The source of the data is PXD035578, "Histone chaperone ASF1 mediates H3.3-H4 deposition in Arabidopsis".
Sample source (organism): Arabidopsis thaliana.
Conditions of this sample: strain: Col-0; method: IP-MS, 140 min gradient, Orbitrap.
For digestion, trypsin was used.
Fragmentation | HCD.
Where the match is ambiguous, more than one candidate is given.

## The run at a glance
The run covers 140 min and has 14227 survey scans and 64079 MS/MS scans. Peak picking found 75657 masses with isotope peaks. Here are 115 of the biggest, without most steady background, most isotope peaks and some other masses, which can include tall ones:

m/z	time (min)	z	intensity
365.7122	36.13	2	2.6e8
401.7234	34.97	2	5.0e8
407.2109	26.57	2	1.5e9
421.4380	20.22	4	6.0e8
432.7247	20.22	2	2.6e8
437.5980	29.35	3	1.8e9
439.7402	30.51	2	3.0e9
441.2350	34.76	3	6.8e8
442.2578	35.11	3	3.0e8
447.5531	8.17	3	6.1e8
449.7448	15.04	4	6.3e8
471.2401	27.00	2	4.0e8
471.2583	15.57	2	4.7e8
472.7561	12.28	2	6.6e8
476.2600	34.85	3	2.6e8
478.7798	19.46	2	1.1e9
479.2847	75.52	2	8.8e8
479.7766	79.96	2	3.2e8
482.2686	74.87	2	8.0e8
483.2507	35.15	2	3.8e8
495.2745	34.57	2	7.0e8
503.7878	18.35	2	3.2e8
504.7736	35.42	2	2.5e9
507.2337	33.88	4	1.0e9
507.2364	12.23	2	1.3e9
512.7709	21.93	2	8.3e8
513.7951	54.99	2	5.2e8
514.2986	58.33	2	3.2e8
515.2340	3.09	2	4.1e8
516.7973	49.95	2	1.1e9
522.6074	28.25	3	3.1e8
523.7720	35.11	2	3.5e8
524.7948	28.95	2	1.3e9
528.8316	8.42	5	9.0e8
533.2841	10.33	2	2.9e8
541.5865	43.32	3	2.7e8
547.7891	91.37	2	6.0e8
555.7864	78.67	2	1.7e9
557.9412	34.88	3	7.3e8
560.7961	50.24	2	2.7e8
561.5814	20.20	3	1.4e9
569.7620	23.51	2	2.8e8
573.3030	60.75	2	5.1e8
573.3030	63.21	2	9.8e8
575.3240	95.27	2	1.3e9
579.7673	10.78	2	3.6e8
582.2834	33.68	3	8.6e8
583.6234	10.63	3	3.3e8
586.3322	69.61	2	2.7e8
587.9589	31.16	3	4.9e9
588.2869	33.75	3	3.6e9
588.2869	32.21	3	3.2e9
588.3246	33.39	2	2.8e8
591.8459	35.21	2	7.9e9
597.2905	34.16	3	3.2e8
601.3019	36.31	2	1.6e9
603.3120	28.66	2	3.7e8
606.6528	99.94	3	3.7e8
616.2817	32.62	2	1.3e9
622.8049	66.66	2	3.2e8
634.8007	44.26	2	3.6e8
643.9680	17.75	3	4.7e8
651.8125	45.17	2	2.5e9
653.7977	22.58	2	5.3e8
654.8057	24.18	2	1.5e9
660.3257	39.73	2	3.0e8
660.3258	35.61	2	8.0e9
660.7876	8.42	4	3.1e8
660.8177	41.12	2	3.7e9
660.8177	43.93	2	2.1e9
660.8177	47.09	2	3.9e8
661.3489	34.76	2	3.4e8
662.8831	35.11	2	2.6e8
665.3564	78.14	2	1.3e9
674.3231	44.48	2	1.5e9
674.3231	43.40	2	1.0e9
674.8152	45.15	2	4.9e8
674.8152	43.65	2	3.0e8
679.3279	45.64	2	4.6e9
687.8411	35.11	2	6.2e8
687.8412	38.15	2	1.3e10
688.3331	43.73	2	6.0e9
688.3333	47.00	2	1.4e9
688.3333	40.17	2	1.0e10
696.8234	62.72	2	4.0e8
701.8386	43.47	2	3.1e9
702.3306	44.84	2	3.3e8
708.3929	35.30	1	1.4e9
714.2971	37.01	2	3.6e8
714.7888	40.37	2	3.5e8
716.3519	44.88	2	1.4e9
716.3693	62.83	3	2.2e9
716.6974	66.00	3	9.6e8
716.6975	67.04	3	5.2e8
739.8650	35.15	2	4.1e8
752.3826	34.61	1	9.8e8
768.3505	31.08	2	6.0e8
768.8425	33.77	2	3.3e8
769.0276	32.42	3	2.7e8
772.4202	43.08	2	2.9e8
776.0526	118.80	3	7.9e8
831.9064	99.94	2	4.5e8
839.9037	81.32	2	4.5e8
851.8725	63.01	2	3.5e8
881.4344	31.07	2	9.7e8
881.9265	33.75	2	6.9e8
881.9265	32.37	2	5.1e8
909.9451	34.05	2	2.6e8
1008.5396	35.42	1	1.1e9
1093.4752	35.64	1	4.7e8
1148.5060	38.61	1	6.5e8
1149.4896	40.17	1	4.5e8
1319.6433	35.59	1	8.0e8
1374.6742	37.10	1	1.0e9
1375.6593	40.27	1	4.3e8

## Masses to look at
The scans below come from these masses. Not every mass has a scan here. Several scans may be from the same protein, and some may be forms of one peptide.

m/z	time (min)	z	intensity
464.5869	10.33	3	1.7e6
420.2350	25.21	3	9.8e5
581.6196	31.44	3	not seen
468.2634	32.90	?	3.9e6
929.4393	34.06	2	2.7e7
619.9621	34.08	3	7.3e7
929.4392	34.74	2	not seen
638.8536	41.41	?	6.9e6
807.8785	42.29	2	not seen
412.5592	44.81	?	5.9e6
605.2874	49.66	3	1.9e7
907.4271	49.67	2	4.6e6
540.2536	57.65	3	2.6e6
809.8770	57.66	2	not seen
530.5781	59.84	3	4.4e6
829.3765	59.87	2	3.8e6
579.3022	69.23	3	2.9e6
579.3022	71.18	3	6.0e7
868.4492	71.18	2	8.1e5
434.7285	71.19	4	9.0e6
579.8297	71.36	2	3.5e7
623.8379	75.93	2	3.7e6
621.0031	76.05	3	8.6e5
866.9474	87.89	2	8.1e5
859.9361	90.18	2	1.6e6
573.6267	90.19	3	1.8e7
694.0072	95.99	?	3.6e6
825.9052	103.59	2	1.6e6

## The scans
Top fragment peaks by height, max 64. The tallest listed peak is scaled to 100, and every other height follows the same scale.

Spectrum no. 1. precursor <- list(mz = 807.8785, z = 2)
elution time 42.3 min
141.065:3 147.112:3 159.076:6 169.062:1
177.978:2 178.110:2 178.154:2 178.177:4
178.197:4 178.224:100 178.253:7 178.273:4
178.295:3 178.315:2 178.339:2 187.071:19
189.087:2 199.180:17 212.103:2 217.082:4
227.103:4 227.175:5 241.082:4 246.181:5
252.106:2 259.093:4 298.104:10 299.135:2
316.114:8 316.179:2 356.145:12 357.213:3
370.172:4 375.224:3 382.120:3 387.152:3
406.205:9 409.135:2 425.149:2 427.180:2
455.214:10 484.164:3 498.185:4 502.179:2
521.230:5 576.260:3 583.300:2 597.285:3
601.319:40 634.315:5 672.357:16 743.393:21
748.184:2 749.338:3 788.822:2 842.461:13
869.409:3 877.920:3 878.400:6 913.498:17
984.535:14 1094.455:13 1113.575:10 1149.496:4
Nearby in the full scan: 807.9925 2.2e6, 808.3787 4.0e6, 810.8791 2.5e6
Sequences that fit:
- GEEGEEAAVAAPEEVK (confidence 0.99)
Protein: Small ribosomal subunit protein eS8z (RPS8A, Q93VG5)
Matched peaks: 147.112 [y1], 246.181 [y2], 375.224 [y3], 601.319 [y5], 672.357 [y6], 743.393 [y7], 842.461 [y8], 913.498 [y9], 984.535 [y10], 1113.575 [y11], 187.071 [b2], 316.114 [b3], 502.179 [b5], 357.213 [y3-H2O], 169.062 [b2-H2O], 298.104 [b3-H2O], 484.164 [b5-H2O], 159.076 [a2], 227.103 [int(PE)], 241.082 [int(EE-H2O)], 259.093 [int(EE)], 356.145 [int(PEE)], 387.152 [int(GEEA)], 427.180 [int(APEE)], 455.214 [int(PEEV)]

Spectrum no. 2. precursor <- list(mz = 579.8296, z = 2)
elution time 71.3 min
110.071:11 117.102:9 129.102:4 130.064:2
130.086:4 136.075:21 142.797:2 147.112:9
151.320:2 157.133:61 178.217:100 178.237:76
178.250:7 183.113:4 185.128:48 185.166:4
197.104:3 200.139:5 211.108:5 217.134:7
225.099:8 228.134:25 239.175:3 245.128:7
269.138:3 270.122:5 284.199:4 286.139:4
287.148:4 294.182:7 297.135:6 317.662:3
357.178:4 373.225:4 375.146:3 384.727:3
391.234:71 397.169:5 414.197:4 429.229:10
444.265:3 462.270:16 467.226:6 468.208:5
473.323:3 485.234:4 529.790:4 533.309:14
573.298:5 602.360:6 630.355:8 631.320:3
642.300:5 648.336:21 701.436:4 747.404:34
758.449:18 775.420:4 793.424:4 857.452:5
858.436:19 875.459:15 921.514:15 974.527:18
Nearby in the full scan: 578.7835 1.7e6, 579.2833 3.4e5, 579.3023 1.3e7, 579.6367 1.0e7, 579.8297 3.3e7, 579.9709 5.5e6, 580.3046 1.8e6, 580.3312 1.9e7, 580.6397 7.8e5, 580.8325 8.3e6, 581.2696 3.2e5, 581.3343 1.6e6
Sequences that fit:
- AIVQVDAAPFK (confidence 0.99)
Protein: Small ribosomal subunit protein eS8z (RPS8A, Q93VG5) (or a close relative)
Matched peaks: 147.112 [y1], 294.182 [y2], 391.234 [y3], 462.270 [y4], 533.309 [y5], 648.336 [y6], 747.404 [y7], 875.459 [y8], 974.527 [y9], 185.128 [b2], 284.199 [b3], 129.102 [y1-H2O], 130.086 [y1-NH3], 373.225 [y3-H2O], 631.320 [y6-NH3], 857.452 [y8-H2O], 858.436 [y8-NH3], 429.229 [y8-H2O 2+], 157.133 [a2], 200.139 [int(VQ-CO)], 217.134 [int(PF-CO)], 228.134 [int(VQ)], 245.128 [int(PF)], 286.139 [int(VDA)], 357.178 [int(VDAA)], 414.197 [int(QVDA)]

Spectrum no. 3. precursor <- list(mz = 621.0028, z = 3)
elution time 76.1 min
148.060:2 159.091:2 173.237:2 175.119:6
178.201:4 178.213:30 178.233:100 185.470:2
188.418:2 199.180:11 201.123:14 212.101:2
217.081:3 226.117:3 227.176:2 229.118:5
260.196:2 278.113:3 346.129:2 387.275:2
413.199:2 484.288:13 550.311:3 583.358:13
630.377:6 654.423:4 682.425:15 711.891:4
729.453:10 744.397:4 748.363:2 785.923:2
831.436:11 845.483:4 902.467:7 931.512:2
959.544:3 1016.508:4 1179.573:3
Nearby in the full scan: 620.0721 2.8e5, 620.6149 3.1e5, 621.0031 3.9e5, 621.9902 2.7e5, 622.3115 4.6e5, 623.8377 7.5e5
Sequences that fit:
- RVLDVVYNASNNELVR (confidence 0.99)
Protein: Small ribosomal subunit protein eS8z (RPS8A, Q93VG5)
Matched peaks: 175.119 [y1], 387.275 [y3], 744.397 [y6], 831.436 [y7], 902.467 [y8], 1016.508 [y9], 1179.573 [y10], 484.288 [b4], 583.358 [b5], 682.425 [b6], 845.483 [b7], 959.544 [b8]

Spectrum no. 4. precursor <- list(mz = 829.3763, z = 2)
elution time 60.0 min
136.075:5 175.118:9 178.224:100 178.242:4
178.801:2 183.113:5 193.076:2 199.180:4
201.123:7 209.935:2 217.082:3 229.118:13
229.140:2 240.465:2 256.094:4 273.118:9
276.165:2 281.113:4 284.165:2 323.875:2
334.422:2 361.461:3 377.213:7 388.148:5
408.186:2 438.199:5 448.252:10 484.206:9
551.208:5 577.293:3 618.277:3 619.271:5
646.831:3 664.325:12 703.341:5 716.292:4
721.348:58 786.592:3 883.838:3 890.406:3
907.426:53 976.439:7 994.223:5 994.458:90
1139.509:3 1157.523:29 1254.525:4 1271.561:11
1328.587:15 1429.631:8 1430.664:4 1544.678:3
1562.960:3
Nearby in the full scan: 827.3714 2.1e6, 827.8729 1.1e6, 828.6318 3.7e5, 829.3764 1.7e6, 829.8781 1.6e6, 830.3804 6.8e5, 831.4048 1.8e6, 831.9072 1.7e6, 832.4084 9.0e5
Sequences that fit:
- LDTGNYSWGSEATTR (confidence 0.99)
Protein: Small ribosomal subunit protein eS8z (RPS8A, Q93VG5)
Matched peaks: 175.118 [y1], 276.165 [y2], 377.213 [y3], 448.252 [y4], 577.293 [y5], 664.325 [y6], 721.348 [y7], 907.426 [y8], 994.458 [y9], 1157.523 [y10], 1271.561 [y11], 1328.587 [y12], 1429.631 [y13], 229.118 [b2], 703.341 [y7-H2O], 890.406 [y8-NH3], 976.439 [y9-H2O], 1139.509 [y10-H2O], 1254.525 [y11-NH3], 484.206 [b5-NH3], 201.123 [a2], 217.082 [int(DT)], 273.118 [int(TGN)], 388.148 [int(DTGN)], 136.075 [imm Y]

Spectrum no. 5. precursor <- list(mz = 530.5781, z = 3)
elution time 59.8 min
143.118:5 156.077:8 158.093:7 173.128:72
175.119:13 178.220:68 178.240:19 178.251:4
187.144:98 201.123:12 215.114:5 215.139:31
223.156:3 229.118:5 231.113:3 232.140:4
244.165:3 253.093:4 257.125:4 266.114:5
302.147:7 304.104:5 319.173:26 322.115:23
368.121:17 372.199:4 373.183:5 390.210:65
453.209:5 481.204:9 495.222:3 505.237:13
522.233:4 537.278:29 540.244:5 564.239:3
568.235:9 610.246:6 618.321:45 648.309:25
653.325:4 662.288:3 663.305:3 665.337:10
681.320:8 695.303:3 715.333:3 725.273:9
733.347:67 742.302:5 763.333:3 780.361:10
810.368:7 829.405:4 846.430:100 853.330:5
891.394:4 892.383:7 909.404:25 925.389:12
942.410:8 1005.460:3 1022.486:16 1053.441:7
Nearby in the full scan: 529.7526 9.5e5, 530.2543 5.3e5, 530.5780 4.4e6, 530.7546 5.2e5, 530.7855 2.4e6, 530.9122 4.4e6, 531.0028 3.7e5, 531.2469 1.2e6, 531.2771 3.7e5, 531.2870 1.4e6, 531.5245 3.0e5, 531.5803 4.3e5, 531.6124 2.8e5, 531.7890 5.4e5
Sequences that fit:
- SLDS(fo)HIEDQFASGR (confidence 0.75)
- (fo)-SLDSHIEDQFASGR (confidence 0.05)
- none of these (confidence 0.20)
Same sequence; the site is what is uncertain.
Protein: Small ribosomal subunit protein eS8z (RPS8A, Q93VG5), if the peptide is right
Matched peaks under the best match: 175.119 [y1], 232.140 [y2], 319.173 [y3], 390.210 [y4], 537.278 [y5], 665.337 [y6], 780.361 [y7], 909.404 [y8], 1022.486 [y9], 695.303 [y12 2+], 201.123 [b2], 568.235 [b5], 681.320 [b6], 810.368 [b7], 925.389 [b8], 1053.441 [b9], 158.093 [y1-NH3], 215.114 [y2-NH3], 302.147 [y3-NH3], 372.199 [y4-H2O], 373.183 [y4-NH3], 648.309 [y6-NH3], 763.333 [y7-NH3], 891.394 [y8-H2O], 892.383 [y8-NH3], 1005.460 [y9-NH3], 663.305 [b6-H2O], 173.128 [a2], 540.244 [a5], 653.325 [a6], 368.121 [int(DS(fo)H)], 481.204 [int(LDS(fo)H)], 495.222 [int(S(fo)HIE)]

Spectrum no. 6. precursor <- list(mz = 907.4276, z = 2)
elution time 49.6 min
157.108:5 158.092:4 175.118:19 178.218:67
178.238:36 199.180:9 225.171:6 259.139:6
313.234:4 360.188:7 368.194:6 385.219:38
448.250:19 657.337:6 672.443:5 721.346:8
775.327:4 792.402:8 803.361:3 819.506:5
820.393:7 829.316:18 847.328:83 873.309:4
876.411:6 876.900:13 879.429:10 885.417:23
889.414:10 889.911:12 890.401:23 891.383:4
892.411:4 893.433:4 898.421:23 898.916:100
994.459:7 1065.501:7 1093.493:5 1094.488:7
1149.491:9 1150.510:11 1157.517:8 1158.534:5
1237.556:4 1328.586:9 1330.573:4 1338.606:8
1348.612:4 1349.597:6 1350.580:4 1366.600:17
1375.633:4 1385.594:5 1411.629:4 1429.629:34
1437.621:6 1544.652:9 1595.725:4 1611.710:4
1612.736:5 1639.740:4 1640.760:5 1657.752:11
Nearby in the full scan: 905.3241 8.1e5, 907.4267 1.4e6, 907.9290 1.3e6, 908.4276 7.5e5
Against scan 4, the neutral mass is about 156.10 Da heavier. Shared peaks include that scan's y1, y4, y7, y9, y10, y12 and y13. Moved by the same mass: that scan's b2 to 385.219 (b3 here).
Sequences that fit:
- RLDTGNYSWGSEATTR (confidence 0.99)
Protein: Small ribosomal subunit protein eS8z (RPS8A, Q93VG5)
Matched peaks: 175.118 [y1], 448.250 [y4], 721.346 [y7], 994.459 [y9], 1157.517 [y10], 1328.586 [y12], 1429.629 [y13], 1544.652 [y14], 1657.752 [y15], 385.219 [b3], 657.337 [b6], 820.393 [b7], 1093.493 [b9], 1150.510 [b10], 1237.556 [b11], 1366.600 [b12], 1437.621 [b13], 1639.740 [b15], 157.108 [y1-H2O], 158.092 [y1-NH3], 259.139 [y2-NH3], 360.188 [y3-NH3], 1411.629 [y13-H2O], 368.194 [b3-NH3], 803.361 [b7-NH3], 889.414 [b8-H2O], 890.401 [b8-NH3], 792.402 [a7], 1065.501 [a9], 1338.606 [a12], 898.421 [precursor-H2O 2+], 898.916 [precursor-NH3 2+]

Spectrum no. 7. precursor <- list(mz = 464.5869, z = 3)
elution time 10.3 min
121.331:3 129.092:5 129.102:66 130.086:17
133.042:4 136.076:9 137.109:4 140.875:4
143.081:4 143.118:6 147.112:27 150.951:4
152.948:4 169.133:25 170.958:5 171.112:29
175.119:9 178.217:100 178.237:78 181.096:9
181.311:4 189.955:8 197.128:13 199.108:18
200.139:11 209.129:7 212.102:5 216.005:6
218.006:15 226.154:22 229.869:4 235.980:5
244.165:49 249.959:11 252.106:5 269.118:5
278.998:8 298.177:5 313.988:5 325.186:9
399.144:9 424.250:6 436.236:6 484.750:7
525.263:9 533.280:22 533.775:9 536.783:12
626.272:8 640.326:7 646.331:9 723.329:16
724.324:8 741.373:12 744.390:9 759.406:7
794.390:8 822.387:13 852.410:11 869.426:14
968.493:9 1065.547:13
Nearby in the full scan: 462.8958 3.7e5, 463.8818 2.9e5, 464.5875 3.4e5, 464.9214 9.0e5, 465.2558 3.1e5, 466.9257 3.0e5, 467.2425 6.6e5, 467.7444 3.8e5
Sequences that fit:
- KPTPVQTHC(cam)VPK (confidence 0.99)
Protein: DEAD-box ATP-dependent RNA helicase 36 (RH36, Q9SA27)
Matched peaks: 147.112 [y1], 244.165 [y2], 640.326 [y5], 741.373 [y6], 869.426 [y7], 968.493 [y8], 484.750 [y8 2+], 1065.547 [y9], 533.280 [y9 2+], 226.154 [b2], 424.250 [b4], 525.263 [b9 2+], 129.102 [y1-H2O], 130.086 [y1-NH3], 852.410 [y7-NH3], 209.129 [b2-NH3], 436.236 [b8-H2O 2+], 298.177 [int(TPV)], 325.186 [int(PVQ)], 399.144 [int(THC(cam))], 133.042 [imm C(cam)]

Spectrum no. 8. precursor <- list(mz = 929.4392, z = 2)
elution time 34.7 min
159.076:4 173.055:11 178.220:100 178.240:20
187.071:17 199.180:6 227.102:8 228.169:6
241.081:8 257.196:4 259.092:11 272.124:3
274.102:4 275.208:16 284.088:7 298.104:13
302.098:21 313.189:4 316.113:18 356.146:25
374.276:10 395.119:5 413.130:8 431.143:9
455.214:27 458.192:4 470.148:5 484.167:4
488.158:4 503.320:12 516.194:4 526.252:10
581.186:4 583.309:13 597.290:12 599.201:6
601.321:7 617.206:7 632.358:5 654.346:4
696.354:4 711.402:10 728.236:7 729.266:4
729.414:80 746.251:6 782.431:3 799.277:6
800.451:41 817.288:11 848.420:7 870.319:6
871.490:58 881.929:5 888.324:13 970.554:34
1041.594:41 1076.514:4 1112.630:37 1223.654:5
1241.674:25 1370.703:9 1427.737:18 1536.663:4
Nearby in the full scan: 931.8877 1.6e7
Sequences that fit:
- DGEEGEEAAVAAPEEVKK (confidence 0.99)
Protein: Small ribosomal subunit protein eS8z (RPS8A, Q93VG5)
Matched peaks: 275.208 [y2], 374.276 [y3], 503.320 [y4], 632.358 [y5], 729.414 [y6], 800.451 [y7], 871.490 [y8], 970.554 [y9], 1041.594 [y10], 1112.630 [y11], 1241.674 [y12], 1370.703 [y13], 1427.737 [y14], 173.055 [b2], 302.098 [b3], 431.143 [b4], 488.158 [b5], 617.206 [b6], 746.251 [b7], 817.288 [b8], 888.324 [b9], 257.196 [y2-H2O], 711.402 [y6-H2O], 1223.654 [y12-H2O], 284.088 [b3-H2O], 413.130 [b4-H2O], 470.148 [b5-H2O], 599.201 [b6-H2O], 728.236 [b7-H2O], 799.277 [b8-H2O], 870.319 [b9-H2O], 274.102 [a3], 159.076 [int(GE-CO)], 187.071 [int(GE)], 227.102 [int(PE)], 228.169 [int(VK)], 241.081 [int(EE-H2O)], 259.092 [int(EE)], 272.124 [int(EAA)], 298.104 [int(GEE-H2O)], 313.189 [int(AAVA)], 316.113 [int(GEE)], 356.146 [int(PEE)], 455.214 [int(PEEV)], 583.309 [int(PEEVK)]

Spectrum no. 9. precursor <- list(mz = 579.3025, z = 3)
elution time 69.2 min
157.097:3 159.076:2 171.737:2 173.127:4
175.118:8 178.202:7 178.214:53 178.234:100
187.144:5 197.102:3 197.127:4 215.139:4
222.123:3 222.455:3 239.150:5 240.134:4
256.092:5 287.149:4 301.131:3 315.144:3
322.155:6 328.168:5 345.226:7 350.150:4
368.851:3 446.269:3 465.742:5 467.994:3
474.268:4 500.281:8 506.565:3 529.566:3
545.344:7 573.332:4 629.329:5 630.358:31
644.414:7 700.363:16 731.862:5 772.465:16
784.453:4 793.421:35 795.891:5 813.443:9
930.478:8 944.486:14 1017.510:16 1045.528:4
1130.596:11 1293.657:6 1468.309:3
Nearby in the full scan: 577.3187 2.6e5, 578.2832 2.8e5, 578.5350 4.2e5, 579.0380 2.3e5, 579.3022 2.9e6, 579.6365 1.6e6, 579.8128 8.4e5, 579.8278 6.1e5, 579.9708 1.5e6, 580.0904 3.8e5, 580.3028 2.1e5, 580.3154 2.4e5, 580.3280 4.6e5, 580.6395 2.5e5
Sequences that fit:
- KQWYLSHYGVELGR (confidence 0.99)
Protein: Small ribosomal subunit protein eS8z (RPS8A, Q93VG5)
Matched peaks: 175.118 [y1], 345.226 [y3], 474.268 [y4], 573.332 [y5], 630.358 [y6], 793.421 [y7], 930.478 [y8], 465.742 [y8 2+], 1017.510 [y9], 1130.596 [y10], 1293.657 [y11], 222.123 [b3 2+], 731.862 [y12-NH3 2+], 795.891 [y13-NH3 2+], 239.150 [b2-H2O], 240.134 [b2-NH3]

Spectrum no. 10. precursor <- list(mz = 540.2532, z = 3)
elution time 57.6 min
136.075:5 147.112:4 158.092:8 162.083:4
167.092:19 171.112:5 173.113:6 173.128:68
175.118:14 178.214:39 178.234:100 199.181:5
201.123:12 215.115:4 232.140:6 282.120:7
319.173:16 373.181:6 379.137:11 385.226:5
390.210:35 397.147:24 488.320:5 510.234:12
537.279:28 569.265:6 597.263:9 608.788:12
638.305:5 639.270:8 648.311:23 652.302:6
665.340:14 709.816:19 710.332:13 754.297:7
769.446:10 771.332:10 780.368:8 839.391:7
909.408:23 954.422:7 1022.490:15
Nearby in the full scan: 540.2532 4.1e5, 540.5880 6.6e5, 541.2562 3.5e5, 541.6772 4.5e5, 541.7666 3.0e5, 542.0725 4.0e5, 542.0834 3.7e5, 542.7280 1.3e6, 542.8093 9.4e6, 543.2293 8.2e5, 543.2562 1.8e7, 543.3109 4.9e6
Sequences that fit:
- SLDSH(cam)IEDQFASGR (confidence 0.90)
Protein: Small ribosomal subunit protein eS8z (RPS8A, Q93VG5)
Matched peaks: 175.118 [y1], 232.140 [y2], 319.173 [y3], 390.210 [y4], 537.279 [y5], 665.340 [y6], 780.368 [y7], 909.408 [y8], 1022.490 [y9], 608.788 [y10 2+], 652.302 [y11 2+], 709.816 [y12 2+], 201.123 [b2], 597.263 [b5], 839.391 [b7], 954.422 [b8], 158.092 [y1-NH3], 215.115 [y2-NH3], 373.181 [y4-NH3], 648.311 [y6-NH3], 173.128 [a2], 569.265 [a5], 282.120 [int(SH(cam))], 379.137 [int(DSH(cam)-H2O)], 397.147 [int(DSH(cam))], 510.234 [int(LDSH(cam))]

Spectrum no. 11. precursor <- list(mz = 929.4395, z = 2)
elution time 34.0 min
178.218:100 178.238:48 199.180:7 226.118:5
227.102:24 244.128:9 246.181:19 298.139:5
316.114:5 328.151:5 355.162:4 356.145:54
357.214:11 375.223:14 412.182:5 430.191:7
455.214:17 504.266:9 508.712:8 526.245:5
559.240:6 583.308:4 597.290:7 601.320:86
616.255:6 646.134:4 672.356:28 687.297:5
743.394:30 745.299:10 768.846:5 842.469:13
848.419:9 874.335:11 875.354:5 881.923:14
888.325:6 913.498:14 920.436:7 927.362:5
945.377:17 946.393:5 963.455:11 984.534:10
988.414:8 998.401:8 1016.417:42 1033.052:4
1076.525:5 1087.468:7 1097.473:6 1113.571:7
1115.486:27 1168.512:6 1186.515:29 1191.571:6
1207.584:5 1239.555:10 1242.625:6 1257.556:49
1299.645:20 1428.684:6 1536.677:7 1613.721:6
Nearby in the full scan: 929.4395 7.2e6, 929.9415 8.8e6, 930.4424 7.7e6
Compared with scan 1, the neutral mass is about 243.12 Da heavier. Shared peaks include scan 1's y3, y5, y6, y7, y8, y9, y10 and y11. Shifted by that mass: scan 1's b2 to 430.191 (b4 here), b3 to 559.240 (b5 here), b5 to 745.299 (b7 here).
Sequences that fit:
- KDGEEGEEAAVAAPEEVK (confidence 0.99)
Protein: Small ribosomal subunit protein eS8z (RPS8A, Q93VG5)
Matched peaks: 246.181 [y2], 375.223 [y3], 504.266 [y4], 601.320 [y5], 672.356 [y6], 743.394 [y7], 842.469 [y8], 913.498 [y9], 984.534 [y10], 1113.571 [y11], 1242.625 [y12], 1299.645 [y13], 1428.684 [y14], 244.128 [b2], 430.191 [b4], 559.240 [b5], 616.255 [b6], 745.299 [b7], 874.335 [b8], 945.377 [b9], 1016.417 [b10], 508.712 [b10 2+], 1115.486 [b11], 1186.515 [b12], 1257.556 [b13], 357.214 [y3-H2O], 583.308 [y5-H2O], 226.118 [b2-H2O], 227.102 [b2-NH3], 412.182 [b4-H2O], 927.362 [b9-H2O], 998.401 [b10-H2O], 1097.473 [b11-H2O], 1168.512 [b12-H2O], 1239.555 [b13-H2O], 988.414 [a10], 920.436 [precursor-H2O 2+], 298.139 [int(APE)], 316.114 [int(GEE)], 356.145 [int(PEE)], 455.214 [int(PEEV)]

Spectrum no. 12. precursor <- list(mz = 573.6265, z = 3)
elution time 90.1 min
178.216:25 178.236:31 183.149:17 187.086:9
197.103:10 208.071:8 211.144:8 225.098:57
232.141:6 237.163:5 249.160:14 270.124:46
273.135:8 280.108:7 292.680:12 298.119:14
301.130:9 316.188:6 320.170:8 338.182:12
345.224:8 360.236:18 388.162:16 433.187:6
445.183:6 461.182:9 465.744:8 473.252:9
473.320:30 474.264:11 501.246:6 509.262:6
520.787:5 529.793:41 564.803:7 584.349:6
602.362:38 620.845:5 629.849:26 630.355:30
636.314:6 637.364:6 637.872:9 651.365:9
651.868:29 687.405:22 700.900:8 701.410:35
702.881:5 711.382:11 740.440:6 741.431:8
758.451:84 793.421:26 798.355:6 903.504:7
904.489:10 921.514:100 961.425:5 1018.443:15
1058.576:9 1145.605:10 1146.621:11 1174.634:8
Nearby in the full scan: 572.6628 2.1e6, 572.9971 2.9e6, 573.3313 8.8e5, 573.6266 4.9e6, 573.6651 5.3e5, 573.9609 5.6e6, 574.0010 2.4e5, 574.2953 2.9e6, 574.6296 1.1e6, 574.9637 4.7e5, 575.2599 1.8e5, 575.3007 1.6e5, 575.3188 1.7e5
Sequences that fit:
- (pyro)-QWYLSHYGVELGRK (confidence 0.99)
Protein: Small ribosomal subunit protein eS8z (RPS8A, Q93VG5)
Matched peaks: 360.236 [y3], 473.320 [y4], 237.163 [y4 2+], 602.362 [y5], 758.451 [y7], 921.514 [y8], 1058.576 [y9], 529.793 [y9 2+], 1145.605 [y10], 629.849 [y11 2+], 711.382 [y12 2+], 298.119 [b2], 461.182 [b3], 798.355 [b6], 961.425 [b7], 1018.443 [b8], 584.349 [y5-H2O], 292.680 [y5-H2O 2+], 740.440 [y7-H2O], 741.431 [y7-NH3], 903.504 [y8-H2O], 904.489 [y8-NH3], 520.787 [y9-H2O 2+], 620.845 [y11-H2O 2+], 280.108 [b2-H2O], 270.124 [a2], 433.187 [a3], 197.103 [int(SH-CO)], 225.098 [int(SH)], 273.135 [int(HY-CO)], 301.130 [int(HY)], 320.170 [int(LSH-H2O)], 338.182 [int(LSH)], 388.162 [int(SHY)], 445.183 [int(SHYG)], 501.246 [int(YLSH)], 630.355 [y11 2+ iso1]

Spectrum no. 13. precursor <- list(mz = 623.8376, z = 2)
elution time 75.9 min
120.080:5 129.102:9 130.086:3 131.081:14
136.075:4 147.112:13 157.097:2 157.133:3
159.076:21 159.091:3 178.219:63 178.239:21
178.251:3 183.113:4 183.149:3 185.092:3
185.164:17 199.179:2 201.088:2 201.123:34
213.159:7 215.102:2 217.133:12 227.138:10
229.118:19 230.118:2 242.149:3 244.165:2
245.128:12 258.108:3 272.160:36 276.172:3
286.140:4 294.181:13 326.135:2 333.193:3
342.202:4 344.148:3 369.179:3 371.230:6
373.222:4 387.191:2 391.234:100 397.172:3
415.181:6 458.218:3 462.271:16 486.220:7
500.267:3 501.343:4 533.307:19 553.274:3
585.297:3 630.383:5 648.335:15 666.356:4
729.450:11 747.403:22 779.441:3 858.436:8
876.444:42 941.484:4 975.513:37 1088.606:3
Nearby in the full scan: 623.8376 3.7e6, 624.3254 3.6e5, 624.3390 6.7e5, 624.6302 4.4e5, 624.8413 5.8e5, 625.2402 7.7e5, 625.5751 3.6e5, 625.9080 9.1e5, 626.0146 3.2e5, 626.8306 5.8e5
Relative to scan 2, the neutral mass is about 88.02 Da heavier. Shared peaks include scan 2's y1, y2, y3, y4, y5, y6 and y7.
Sequences that fit:
- SAIVQ(deam)VDAAPFK (confidence 0.99)
Protein: Small ribosomal subunit protein eS8z (RPS8A, Q93VG5) (or a close relative)
Matched peaks: 147.112 [y1], 294.181 [y2], 391.234 [y3], 462.271 [y4], 533.307 [y5], 648.335 [y6], 747.403 [y7], 876.444 [y8], 975.513 [y9], 1088.606 [y10], 159.076 [b2], 272.160 [b3], 371.230 [b4], 500.267 [b5], 129.102 [y1-H2O], 130.086 [y1-NH3], 276.172 [y2-H2O], 373.222 [y3-H2O], 858.436 [y8-H2O], 131.081 [a2], 244.165 [a3], 185.164 [int(IV-CO)], 201.123 [int(VQ(deam)-CO)], 213.159 [int(IV)], 215.102 [int(VD)], 217.133 [int(PF-CO)], 229.118 [int(VQ(deam))], 245.128 [int(PF)], 258.108 [int(DAA)], 286.140 [int(VDA)], 342.202 [int(IVQ(deam))], 415.181 [int(Q(deam)VDA)], 120.080 [imm F]

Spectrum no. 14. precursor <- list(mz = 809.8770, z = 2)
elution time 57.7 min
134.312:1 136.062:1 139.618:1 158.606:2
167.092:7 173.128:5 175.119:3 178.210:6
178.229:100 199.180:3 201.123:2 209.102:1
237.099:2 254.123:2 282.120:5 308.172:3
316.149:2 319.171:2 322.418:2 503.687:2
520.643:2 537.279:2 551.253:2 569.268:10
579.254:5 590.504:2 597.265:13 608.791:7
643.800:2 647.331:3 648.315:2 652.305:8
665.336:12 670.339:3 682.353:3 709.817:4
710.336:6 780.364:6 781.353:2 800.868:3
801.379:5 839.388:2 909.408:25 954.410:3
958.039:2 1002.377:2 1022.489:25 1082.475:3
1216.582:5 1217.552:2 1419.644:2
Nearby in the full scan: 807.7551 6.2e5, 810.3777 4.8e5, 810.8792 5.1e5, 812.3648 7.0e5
The same neutral mass as scan 10, in a different charge state and at about the same time. Recurring here: that scan's y5, y6, y7, y8, y9, y10 2+, y11 2+ and y12 2+.
Sequences that fit:
- SLDSH(cam)IEDQFASGR (confidence 0.90)
Protein: Small ribosomal subunit protein eS8z (RPS8A, Q93VG5)
Matched peaks: 175.119 [y1], 319.171 [y3], 537.279 [y5], 665.336 [y6], 780.364 [y7], 909.408 [y8], 1022.489 [y9], 1216.582 [y10], 608.791 [y10 2+], 652.305 [y11 2+], 709.817 [y12 2+], 201.123 [b2], 316.149 [b3], 597.265 [b5], 710.336 [b6], 839.388 [b7], 954.410 [b8], 1082.475 [b9], 647.331 [y6-H2O], 648.315 [y6-NH3], 643.800 [y11-NH3 2+], 579.254 [b5-H2O], 173.128 [a2], 569.268 [a5], 682.353 [a6], 800.868 [precursor-H2O 2+], 254.123 [int(SH(cam)-CO)], 282.120 [int(SH(cam))], 308.172 [int(H(cam)I)]

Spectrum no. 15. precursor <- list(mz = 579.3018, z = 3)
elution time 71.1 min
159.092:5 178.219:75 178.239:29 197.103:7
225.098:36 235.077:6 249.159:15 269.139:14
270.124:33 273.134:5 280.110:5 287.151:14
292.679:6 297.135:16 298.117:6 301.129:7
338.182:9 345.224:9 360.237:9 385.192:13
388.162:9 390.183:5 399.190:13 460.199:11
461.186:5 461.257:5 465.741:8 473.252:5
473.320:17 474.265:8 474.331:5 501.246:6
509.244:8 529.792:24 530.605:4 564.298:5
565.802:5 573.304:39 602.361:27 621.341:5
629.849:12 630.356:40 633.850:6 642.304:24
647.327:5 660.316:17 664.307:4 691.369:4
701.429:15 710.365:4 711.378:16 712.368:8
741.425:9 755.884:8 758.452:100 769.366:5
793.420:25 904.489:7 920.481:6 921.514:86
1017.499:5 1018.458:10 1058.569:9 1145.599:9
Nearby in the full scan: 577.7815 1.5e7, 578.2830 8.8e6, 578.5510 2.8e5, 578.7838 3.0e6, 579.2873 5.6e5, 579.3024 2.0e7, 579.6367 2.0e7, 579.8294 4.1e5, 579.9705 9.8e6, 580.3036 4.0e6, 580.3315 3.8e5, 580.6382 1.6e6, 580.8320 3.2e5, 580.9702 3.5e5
Compared with scan 12, the neutral mass is about 17.03 Da heavier. The peaks in common include scan 12's y5, y7, y8, y9, y9 2+, y10, y11 2+ and y12 2+.
Sequences that fit:
- QWYLSHYGVELGRK (confidence 0.99)
Protein: Small ribosomal subunit protein eS8z (RPS8A, Q93VG5)
Matched peaks: 360.237 [y3], 473.320 [y4], 602.361 [y5], 701.429 [y6], 758.452 [y7], 921.514 [y8], 461.257 [y8 2+], 1058.569 [y9], 529.792 [y9 2+], 1145.599 [y10], 573.304 [y10 2+], 629.849 [y11 2+], 711.378 [y12 2+], 292.679 [y5-H2O 2+], 741.425 [y7-NH3], 904.489 [y8-NH3], 564.298 [y10-H2O 2+], 621.341 [y11-NH3 2+], 297.135 [b2-H2O], 298.117 [b2-NH3], 460.199 [b3-H2O], 461.186 [b3-NH3], 660.316 [b5-H2O], 399.190 [b6-H2O 2+], 1018.458 [b8-NH3], 287.151 [a2], 197.103 [int(SH-CO)], 225.098 [int(SH)], 273.134 [int(HY-CO)], 301.129 [int(HY)], 338.182 [int(LSH)], 388.162 [int(SHY)], 501.246 [int(YLSH)], 159.092 [imm W]

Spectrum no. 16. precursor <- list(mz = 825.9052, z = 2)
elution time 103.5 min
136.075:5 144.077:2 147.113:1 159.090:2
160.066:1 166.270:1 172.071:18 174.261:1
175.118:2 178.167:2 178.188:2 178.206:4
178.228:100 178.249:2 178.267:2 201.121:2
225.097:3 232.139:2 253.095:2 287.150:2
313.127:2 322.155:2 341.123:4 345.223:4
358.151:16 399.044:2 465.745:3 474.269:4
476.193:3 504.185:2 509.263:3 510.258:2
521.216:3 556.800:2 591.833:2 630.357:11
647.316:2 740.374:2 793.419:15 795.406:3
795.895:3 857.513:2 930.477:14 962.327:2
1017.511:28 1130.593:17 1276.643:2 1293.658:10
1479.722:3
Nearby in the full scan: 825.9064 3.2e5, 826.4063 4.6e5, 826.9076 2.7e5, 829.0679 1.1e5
Relative to scan 9, the neutral mass is about 85.09 Da lighter. Recurring here: that scan's y4, y6, y7, y8, y8 2+, y9, y10 and y11.
Sequences that fit:
- (carb)-QWYLSHYGVELGR (confidence 0.85)
- none of these (confidence 0.15)
Protein: Small ribosomal subunit protein eS8z (RPS8A, Q93VG5)
Matched peaks: 175.118 [y1], 232.139 [y2], 345.223 [y3], 474.269 [y4], 630.357 [y6], 793.419 [y7], 930.477 [y8], 465.745 [y8 2+], 1017.511 [y9], 509.263 [y9 2+], 1130.593 [y10], 1293.658 [y11], 1479.722 [y12], 740.374 [y12 2+], 172.071 [b1], 358.151 [b2], 521.216 [b3], 556.800 [y10-H2O 2+], 1276.643 [y11-NH3], 341.123 [b2-NH3], 504.185 [b3-NH3], 144.077 [a1], 201.121 [int(LS)], 225.097 [int(SH)], 136.075 [imm Y], 159.090 [imm W]

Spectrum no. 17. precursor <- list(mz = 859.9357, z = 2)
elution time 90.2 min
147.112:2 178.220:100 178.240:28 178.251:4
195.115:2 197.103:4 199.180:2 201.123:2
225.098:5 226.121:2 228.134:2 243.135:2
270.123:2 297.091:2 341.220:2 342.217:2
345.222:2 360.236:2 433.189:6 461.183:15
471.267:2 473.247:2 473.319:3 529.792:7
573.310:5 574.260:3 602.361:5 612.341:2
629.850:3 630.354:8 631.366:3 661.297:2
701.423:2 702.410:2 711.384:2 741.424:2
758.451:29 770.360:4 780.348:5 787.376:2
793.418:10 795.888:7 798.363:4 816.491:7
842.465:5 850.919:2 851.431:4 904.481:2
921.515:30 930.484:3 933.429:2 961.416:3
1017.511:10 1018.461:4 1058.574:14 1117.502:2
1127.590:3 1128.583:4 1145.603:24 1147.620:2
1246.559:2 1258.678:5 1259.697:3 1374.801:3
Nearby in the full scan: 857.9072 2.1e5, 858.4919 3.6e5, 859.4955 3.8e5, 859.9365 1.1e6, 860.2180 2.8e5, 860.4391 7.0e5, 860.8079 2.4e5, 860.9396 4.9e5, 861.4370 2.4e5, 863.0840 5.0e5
Same neutral mass as scan 12, in a different charge state and at about the same time. Shared peaks include that scan's y5, y7, y8, y9, y9 2+, y10, y11 2+ and y12 2+.
Sequences that fit:
- (pyro)-QWYLSHYGVELGRK (confidence 0.99)
Protein: Small ribosomal subunit protein eS8z (RPS8A, Q93VG5)
Matched peaks: 147.112 [y1], 360.236 [y3], 473.319 [y4], 602.361 [y5], 701.423 [y6], 758.451 [y7], 921.515 [y8], 1058.574 [y9], 529.792 [y9 2+], 1145.603 [y10], 573.310 [y10 2+], 1258.678 [y11], 629.850 [y11 2+], 711.384 [y12 2+], 461.183 [b3], 574.260 [b4], 661.297 [b5], 798.363 [b6], 961.416 [b7], 1018.461 [b8], 1117.502 [b9], 1246.559 [b10], 741.424 [y7-NH3], 904.481 [y8-NH3], 1127.590 [y10-H2O], 1128.583 [y10-NH3], 780.348 [b6-H2O], 270.123 [a2], 433.189 [a3], 770.360 [a6], 933.429 [a7], 850.919 [precursor-H2O 2+], 851.431 [precursor-NH3 2+], 197.103 [int(SH-CO)], 201.123 [int(LS)], 225.098 [int(SH)], 243.135 [int(EL)]

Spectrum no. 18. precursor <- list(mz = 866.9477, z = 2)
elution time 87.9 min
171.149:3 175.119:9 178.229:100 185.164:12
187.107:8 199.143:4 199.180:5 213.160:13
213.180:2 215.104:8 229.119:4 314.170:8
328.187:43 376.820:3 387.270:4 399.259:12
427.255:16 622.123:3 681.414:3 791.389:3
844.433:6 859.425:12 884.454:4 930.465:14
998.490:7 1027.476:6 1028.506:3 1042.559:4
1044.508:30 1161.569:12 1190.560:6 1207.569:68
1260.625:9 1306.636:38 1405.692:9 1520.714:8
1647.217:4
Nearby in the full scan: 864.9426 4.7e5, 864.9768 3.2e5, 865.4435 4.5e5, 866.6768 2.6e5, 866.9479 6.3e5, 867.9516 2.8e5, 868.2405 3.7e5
Sequences that fit:
- VLDVVYNAS(fo)NNELVR (confidence 0.85)
- none of these (confidence 0.15)
Protein: Small ribosomal subunit protein eS8z (RPS8A, Q93VG5)
Matched peaks: 175.119 [y1], 387.270 [y3], 859.425 [y7], 930.465 [y8], 1044.508 [y9], 1207.569 [y10], 1306.636 [y11], 1405.692 [y12], 1520.714 [y13], 213.160 [b2], 328.187 [b3], 427.255 [b4], 1027.476 [y9-NH3], 185.164 [a2], 399.259 [a4], 171.149 [int(VV-CO)], 187.107 [int(DV-CO)], 199.143 [int(VV)], 215.104 [int(DV)], 229.119 [int(LD)], 314.170 [int(DVV)]

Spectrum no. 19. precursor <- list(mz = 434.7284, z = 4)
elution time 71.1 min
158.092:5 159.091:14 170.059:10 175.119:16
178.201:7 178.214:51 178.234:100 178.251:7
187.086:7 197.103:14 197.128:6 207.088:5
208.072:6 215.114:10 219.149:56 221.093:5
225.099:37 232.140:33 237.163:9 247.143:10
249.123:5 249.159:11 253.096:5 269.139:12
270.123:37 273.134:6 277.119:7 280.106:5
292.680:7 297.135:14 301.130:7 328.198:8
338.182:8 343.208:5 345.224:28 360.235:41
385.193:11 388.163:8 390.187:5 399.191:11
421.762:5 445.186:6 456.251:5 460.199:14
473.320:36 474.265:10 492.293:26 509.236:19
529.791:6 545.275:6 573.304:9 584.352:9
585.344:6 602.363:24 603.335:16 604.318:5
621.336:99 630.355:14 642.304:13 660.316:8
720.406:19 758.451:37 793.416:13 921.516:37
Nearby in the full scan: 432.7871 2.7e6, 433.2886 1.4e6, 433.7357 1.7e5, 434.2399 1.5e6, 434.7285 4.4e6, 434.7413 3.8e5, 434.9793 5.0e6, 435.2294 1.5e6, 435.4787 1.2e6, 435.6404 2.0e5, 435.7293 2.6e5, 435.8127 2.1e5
The same neutral mass as scan 15, in a different charge state and at about the same time. The peaks in common include that scan's y3, y4, y5, y7, y8, y9 2+ and y10 2+.
Sequences that fit:
- QWYLSHYGVELGRK (confidence 0.99)
Protein: Small ribosomal subunit protein eS8z (RPS8A, Q93VG5)
Matched peaks: 360.235 [y3], 473.320 [y4], 237.163 [y4 2+], 602.363 [y5], 758.451 [y7], 921.516 [y8], 529.791 [y9 2+], 573.304 [y10 2+], 343.208 [y3-NH3], 584.352 [y5-H2O], 292.680 [y5-H2O 2+], 621.336 [y11-NH3 2+], 297.135 [b2-H2O], 460.199 [b3-H2O], 660.316 [b5-H2O], 399.191 [b6-H2O 2+], 509.236 [b8-H2O 2+], 338.182 [int(LSH)], 388.163 [int(SHY)], 445.186 [int(SHYG)], 159.091 [imm W]

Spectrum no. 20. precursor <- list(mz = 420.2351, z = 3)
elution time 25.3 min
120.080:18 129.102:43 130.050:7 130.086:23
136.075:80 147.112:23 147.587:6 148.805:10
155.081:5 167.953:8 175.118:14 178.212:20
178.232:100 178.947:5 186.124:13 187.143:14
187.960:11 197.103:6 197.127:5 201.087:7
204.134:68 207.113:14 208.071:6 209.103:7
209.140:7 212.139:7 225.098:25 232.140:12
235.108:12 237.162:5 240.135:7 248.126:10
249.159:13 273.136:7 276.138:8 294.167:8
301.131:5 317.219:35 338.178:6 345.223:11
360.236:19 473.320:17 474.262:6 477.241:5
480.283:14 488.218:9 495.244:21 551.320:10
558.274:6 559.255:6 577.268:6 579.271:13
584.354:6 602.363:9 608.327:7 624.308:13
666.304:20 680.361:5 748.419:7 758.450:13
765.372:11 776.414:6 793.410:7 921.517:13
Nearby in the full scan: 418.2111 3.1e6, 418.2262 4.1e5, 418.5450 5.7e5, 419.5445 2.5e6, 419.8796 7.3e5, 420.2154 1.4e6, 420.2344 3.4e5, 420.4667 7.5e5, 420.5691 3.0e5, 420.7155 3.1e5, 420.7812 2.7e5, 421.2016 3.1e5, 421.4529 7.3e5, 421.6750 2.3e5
Relative to scan 15, the neutral mass is about 477.20 Da lighter. Recurring here: that scan's y3, y4, y5, y7 and y8.
Sequences that fit:
- LSHYGVELGRK (confidence 0.99)
Protein: Small ribosomal subunit protein eS8z (RPS8A, Q93VG5)
Matched peaks: 147.112 [y1], 360.236 [y3], 473.320 [y4], 237.162 [y4 2+], 602.363 [y5], 758.450 [y7], 921.517 [y8], 338.178 [b3], 558.274 [b5], 129.102 [y1-H2O], 130.086 [y1-NH3], 584.354 [y5-H2O], 136.075 [imm Y]

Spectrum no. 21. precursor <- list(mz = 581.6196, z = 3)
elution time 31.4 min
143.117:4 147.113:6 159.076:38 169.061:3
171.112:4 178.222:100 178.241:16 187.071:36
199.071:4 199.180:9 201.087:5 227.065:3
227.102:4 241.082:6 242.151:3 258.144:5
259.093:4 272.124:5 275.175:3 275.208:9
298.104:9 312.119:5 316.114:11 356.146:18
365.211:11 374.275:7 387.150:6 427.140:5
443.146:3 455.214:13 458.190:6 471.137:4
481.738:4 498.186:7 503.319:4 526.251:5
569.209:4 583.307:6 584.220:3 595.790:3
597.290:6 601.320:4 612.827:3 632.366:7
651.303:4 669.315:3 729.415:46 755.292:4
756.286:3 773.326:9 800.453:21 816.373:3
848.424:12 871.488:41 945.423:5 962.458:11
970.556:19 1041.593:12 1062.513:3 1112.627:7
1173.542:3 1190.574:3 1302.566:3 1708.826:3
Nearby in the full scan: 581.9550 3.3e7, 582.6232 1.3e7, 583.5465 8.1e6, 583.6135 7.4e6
Compared with scan 8, the neutral mass is about 115.03 Da lighter. The peaks in common include scan 8's y4, y5, y6, y7, y8, y9, y10 and y11. Shifted by that mass: scan 8's b3 to 187.071 (b2 here), b4 to 316.114 (b3 here).
Sequences that fit:
- GEEGEEAAVAAPEEVKK (confidence 0.99)
Protein: Small ribosomal subunit protein eS8z (RPS8A, Q93VG5)
Matched peaks: 147.113 [y1], 275.208 [y2], 374.275 [y3], 503.319 [y4], 632.366 [y5], 729.415 [y6], 365.211 [y6 2+], 800.453 [y7], 871.488 [y8], 970.556 [y9], 1041.593 [y10], 1112.627 [y11], 187.071 [b2], 316.114 [b3], 612.827 [y12-NH3 2+], 169.061 [b2-H2O], 298.104 [b3-H2O], 159.076 [a2], 143.117 [int(AV-CO)], 171.112 [int(AV)], 201.087 [int(EA)], 227.102 [int(PE)], 241.082 [int(EE-H2O)], 242.151 [int(AAV)], 259.093 [int(EE)], 272.124 [int(EAA)], 356.146 [int(PEE)], 387.150 [int(GEEA)], 455.214 [int(PEEV)], 583.307 [int(PEEVK)]

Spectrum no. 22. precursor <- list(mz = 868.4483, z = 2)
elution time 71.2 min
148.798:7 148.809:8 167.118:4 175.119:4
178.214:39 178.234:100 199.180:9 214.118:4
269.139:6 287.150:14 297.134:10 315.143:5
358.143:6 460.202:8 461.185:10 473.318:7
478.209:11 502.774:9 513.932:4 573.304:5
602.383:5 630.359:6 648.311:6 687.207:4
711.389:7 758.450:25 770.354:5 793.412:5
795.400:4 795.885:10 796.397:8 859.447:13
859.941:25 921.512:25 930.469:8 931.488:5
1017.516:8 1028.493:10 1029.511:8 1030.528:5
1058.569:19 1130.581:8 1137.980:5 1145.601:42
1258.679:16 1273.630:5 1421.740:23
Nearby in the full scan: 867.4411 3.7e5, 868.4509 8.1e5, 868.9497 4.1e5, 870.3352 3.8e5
Same neutral mass as scan 15, at another charge and at about the same time. Recurring here: scan 15's y4, y7, y8, y9, y10, y10 2+ and y12 2+.
Sequences that fit:
- QWYLSHYGVELGRK (confidence 0.99)
Protein: Small ribosomal subunit protein eS8z (RPS8A, Q93VG5)
Matched peaks: 473.318 [y4], 758.450 [y7], 921.512 [y8], 1058.569 [y9], 1145.601 [y10], 573.304 [y10 2+], 1258.679 [y11], 1421.740 [y12], 711.389 [y12 2+], 315.143 [b2], 478.209 [b3], 795.400 [b13 2+], 297.134 [b2-H2O], 460.202 [b3-H2O], 461.185 [b3-NH3], 287.150 [a2], 859.447 [precursor-H2O 2+], 859.941 [precursor-NH3 2+]

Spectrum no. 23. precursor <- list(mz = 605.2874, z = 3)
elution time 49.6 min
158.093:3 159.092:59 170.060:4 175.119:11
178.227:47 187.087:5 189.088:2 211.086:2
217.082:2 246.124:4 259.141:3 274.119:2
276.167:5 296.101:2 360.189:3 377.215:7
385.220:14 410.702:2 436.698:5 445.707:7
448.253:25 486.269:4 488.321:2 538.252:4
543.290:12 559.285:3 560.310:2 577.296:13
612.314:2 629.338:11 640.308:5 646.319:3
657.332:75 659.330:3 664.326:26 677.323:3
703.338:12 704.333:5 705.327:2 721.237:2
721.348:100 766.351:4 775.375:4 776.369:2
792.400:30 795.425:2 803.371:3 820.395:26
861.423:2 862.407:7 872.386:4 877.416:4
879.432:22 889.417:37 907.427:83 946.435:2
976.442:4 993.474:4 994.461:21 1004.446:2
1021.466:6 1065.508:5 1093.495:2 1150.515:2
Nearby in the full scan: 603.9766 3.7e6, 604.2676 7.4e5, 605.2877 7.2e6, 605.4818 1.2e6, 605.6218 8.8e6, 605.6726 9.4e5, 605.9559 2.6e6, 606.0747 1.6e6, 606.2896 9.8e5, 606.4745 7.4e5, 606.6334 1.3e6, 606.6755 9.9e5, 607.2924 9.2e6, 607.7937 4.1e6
The same neutral mass as scan 6, at another charge and at about the same time. The peaks in common include scan 6's b3, b6, b7, y1, y4, y7 and y9.
Sequences that fit:
- RLDTGNYSWGSEATTR (confidence 0.99)
Protein: Small ribosomal subunit protein eS8z (RPS8A, Q93VG5)
Matched peaks: 175.119 [y1], 276.167 [y2], 377.215 [y3], 448.253 [y4], 577.296 [y5], 664.326 [y6], 721.348 [y7], 994.461 [y9], 385.220 [b3], 486.269 [b4], 543.290 [b5], 657.332 [b6], 820.395 [b7], 410.702 [b7 2+], 907.427 [b8], 158.093 [y1-NH3], 259.141 [y2-NH3], 360.189 [y3-NH3], 559.285 [y5-H2O], 646.319 [y6-H2O], 703.338 [y7-H2O], 976.442 [y9-H2O], 640.308 [b6-NH3], 803.371 [b7-NH3], 889.417 [b8-H2O], 445.707 [b8-NH3 2+], 538.252 [b9-H2O 2+], 629.338 [a6], 792.400 [a7], 879.432 [a8], 189.088 [int(DT-CO)], 217.082 [int(DT)], 246.124 [int(SW-CO)], 274.119 [int(SW)], 159.092 [imm W]

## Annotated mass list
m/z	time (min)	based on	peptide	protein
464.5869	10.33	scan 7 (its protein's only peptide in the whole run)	KPTPVQTHC(cam)VPK	RH36 (rests on one peptide)
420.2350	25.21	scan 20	LSHYGVELGRK	RPS8A
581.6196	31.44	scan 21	GEEGEEAAVAAPEEVKK	RPS8A
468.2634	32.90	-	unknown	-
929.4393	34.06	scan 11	KDGEEGEEAAVAAPEEVK	RPS8A
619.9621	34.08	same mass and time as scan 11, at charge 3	KDGEEGEEAAVAAPEEVK	RPS8A
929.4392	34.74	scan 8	DGEEGEEAAVAAPEEVKK	RPS8A
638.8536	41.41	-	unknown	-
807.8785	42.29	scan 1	GEEGEEAAVAAPEEVK	RPS8A
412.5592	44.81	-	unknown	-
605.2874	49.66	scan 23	RLDTGNYSWGSEATTR	RPS8A
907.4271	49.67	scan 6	RLDTGNYSWGSEATTR	RPS8A
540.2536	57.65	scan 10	SLDSH(cam)IEDQFASGR	RPS8A
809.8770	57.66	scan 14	SLDSH(cam)IEDQFASGR	RPS8A
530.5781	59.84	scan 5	SLDS(fo)HIEDQFASGR (uncertain)	RPS8A, if the peptide is right
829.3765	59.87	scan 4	LDTGNYSWGSEATTR	RPS8A
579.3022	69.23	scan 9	KQWYLSHYGVELGR	RPS8A
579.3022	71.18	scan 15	QWYLSHYGVELGRK	RPS8A
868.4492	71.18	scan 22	QWYLSHYGVELGRK	RPS8A
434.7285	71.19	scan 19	QWYLSHYGVELGRK	RPS8A
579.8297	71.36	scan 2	AIVQVDAAPFK	RPS8A (or a close relative)
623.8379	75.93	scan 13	SAIVQ(deam)VDAAPFK	RPS8A (or a close relative)
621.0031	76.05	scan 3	RVLDVVYNASNNELVR	RPS8A
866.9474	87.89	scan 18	VLDVVYNAS(fo)NNELVR	RPS8A
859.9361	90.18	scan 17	(pyro)-QWYLSHYGVELGRK	RPS8A
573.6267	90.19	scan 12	(pyro)-QWYLSHYGVELGRK	RPS8A
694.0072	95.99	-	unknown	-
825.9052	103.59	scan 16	(carb)-QWYLSHYGVELGR	RPS8A

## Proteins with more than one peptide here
- Scans 1, 2, 3, 4, 6, 8, 9, 10, 11, 12, 13, 14, 15, 16, 17, 18, 19, 20, 21, 22 and 23: 15 peptides of Small ribosomal subunit protein eS8z (RPS8A, Q93VG5). These scans cover residues 60-75, 78-93, 100-125, 134-152 and 168-181 of its 222 residues. 2 of the peptides could also come from a close relative. Scan 5 may belong here too.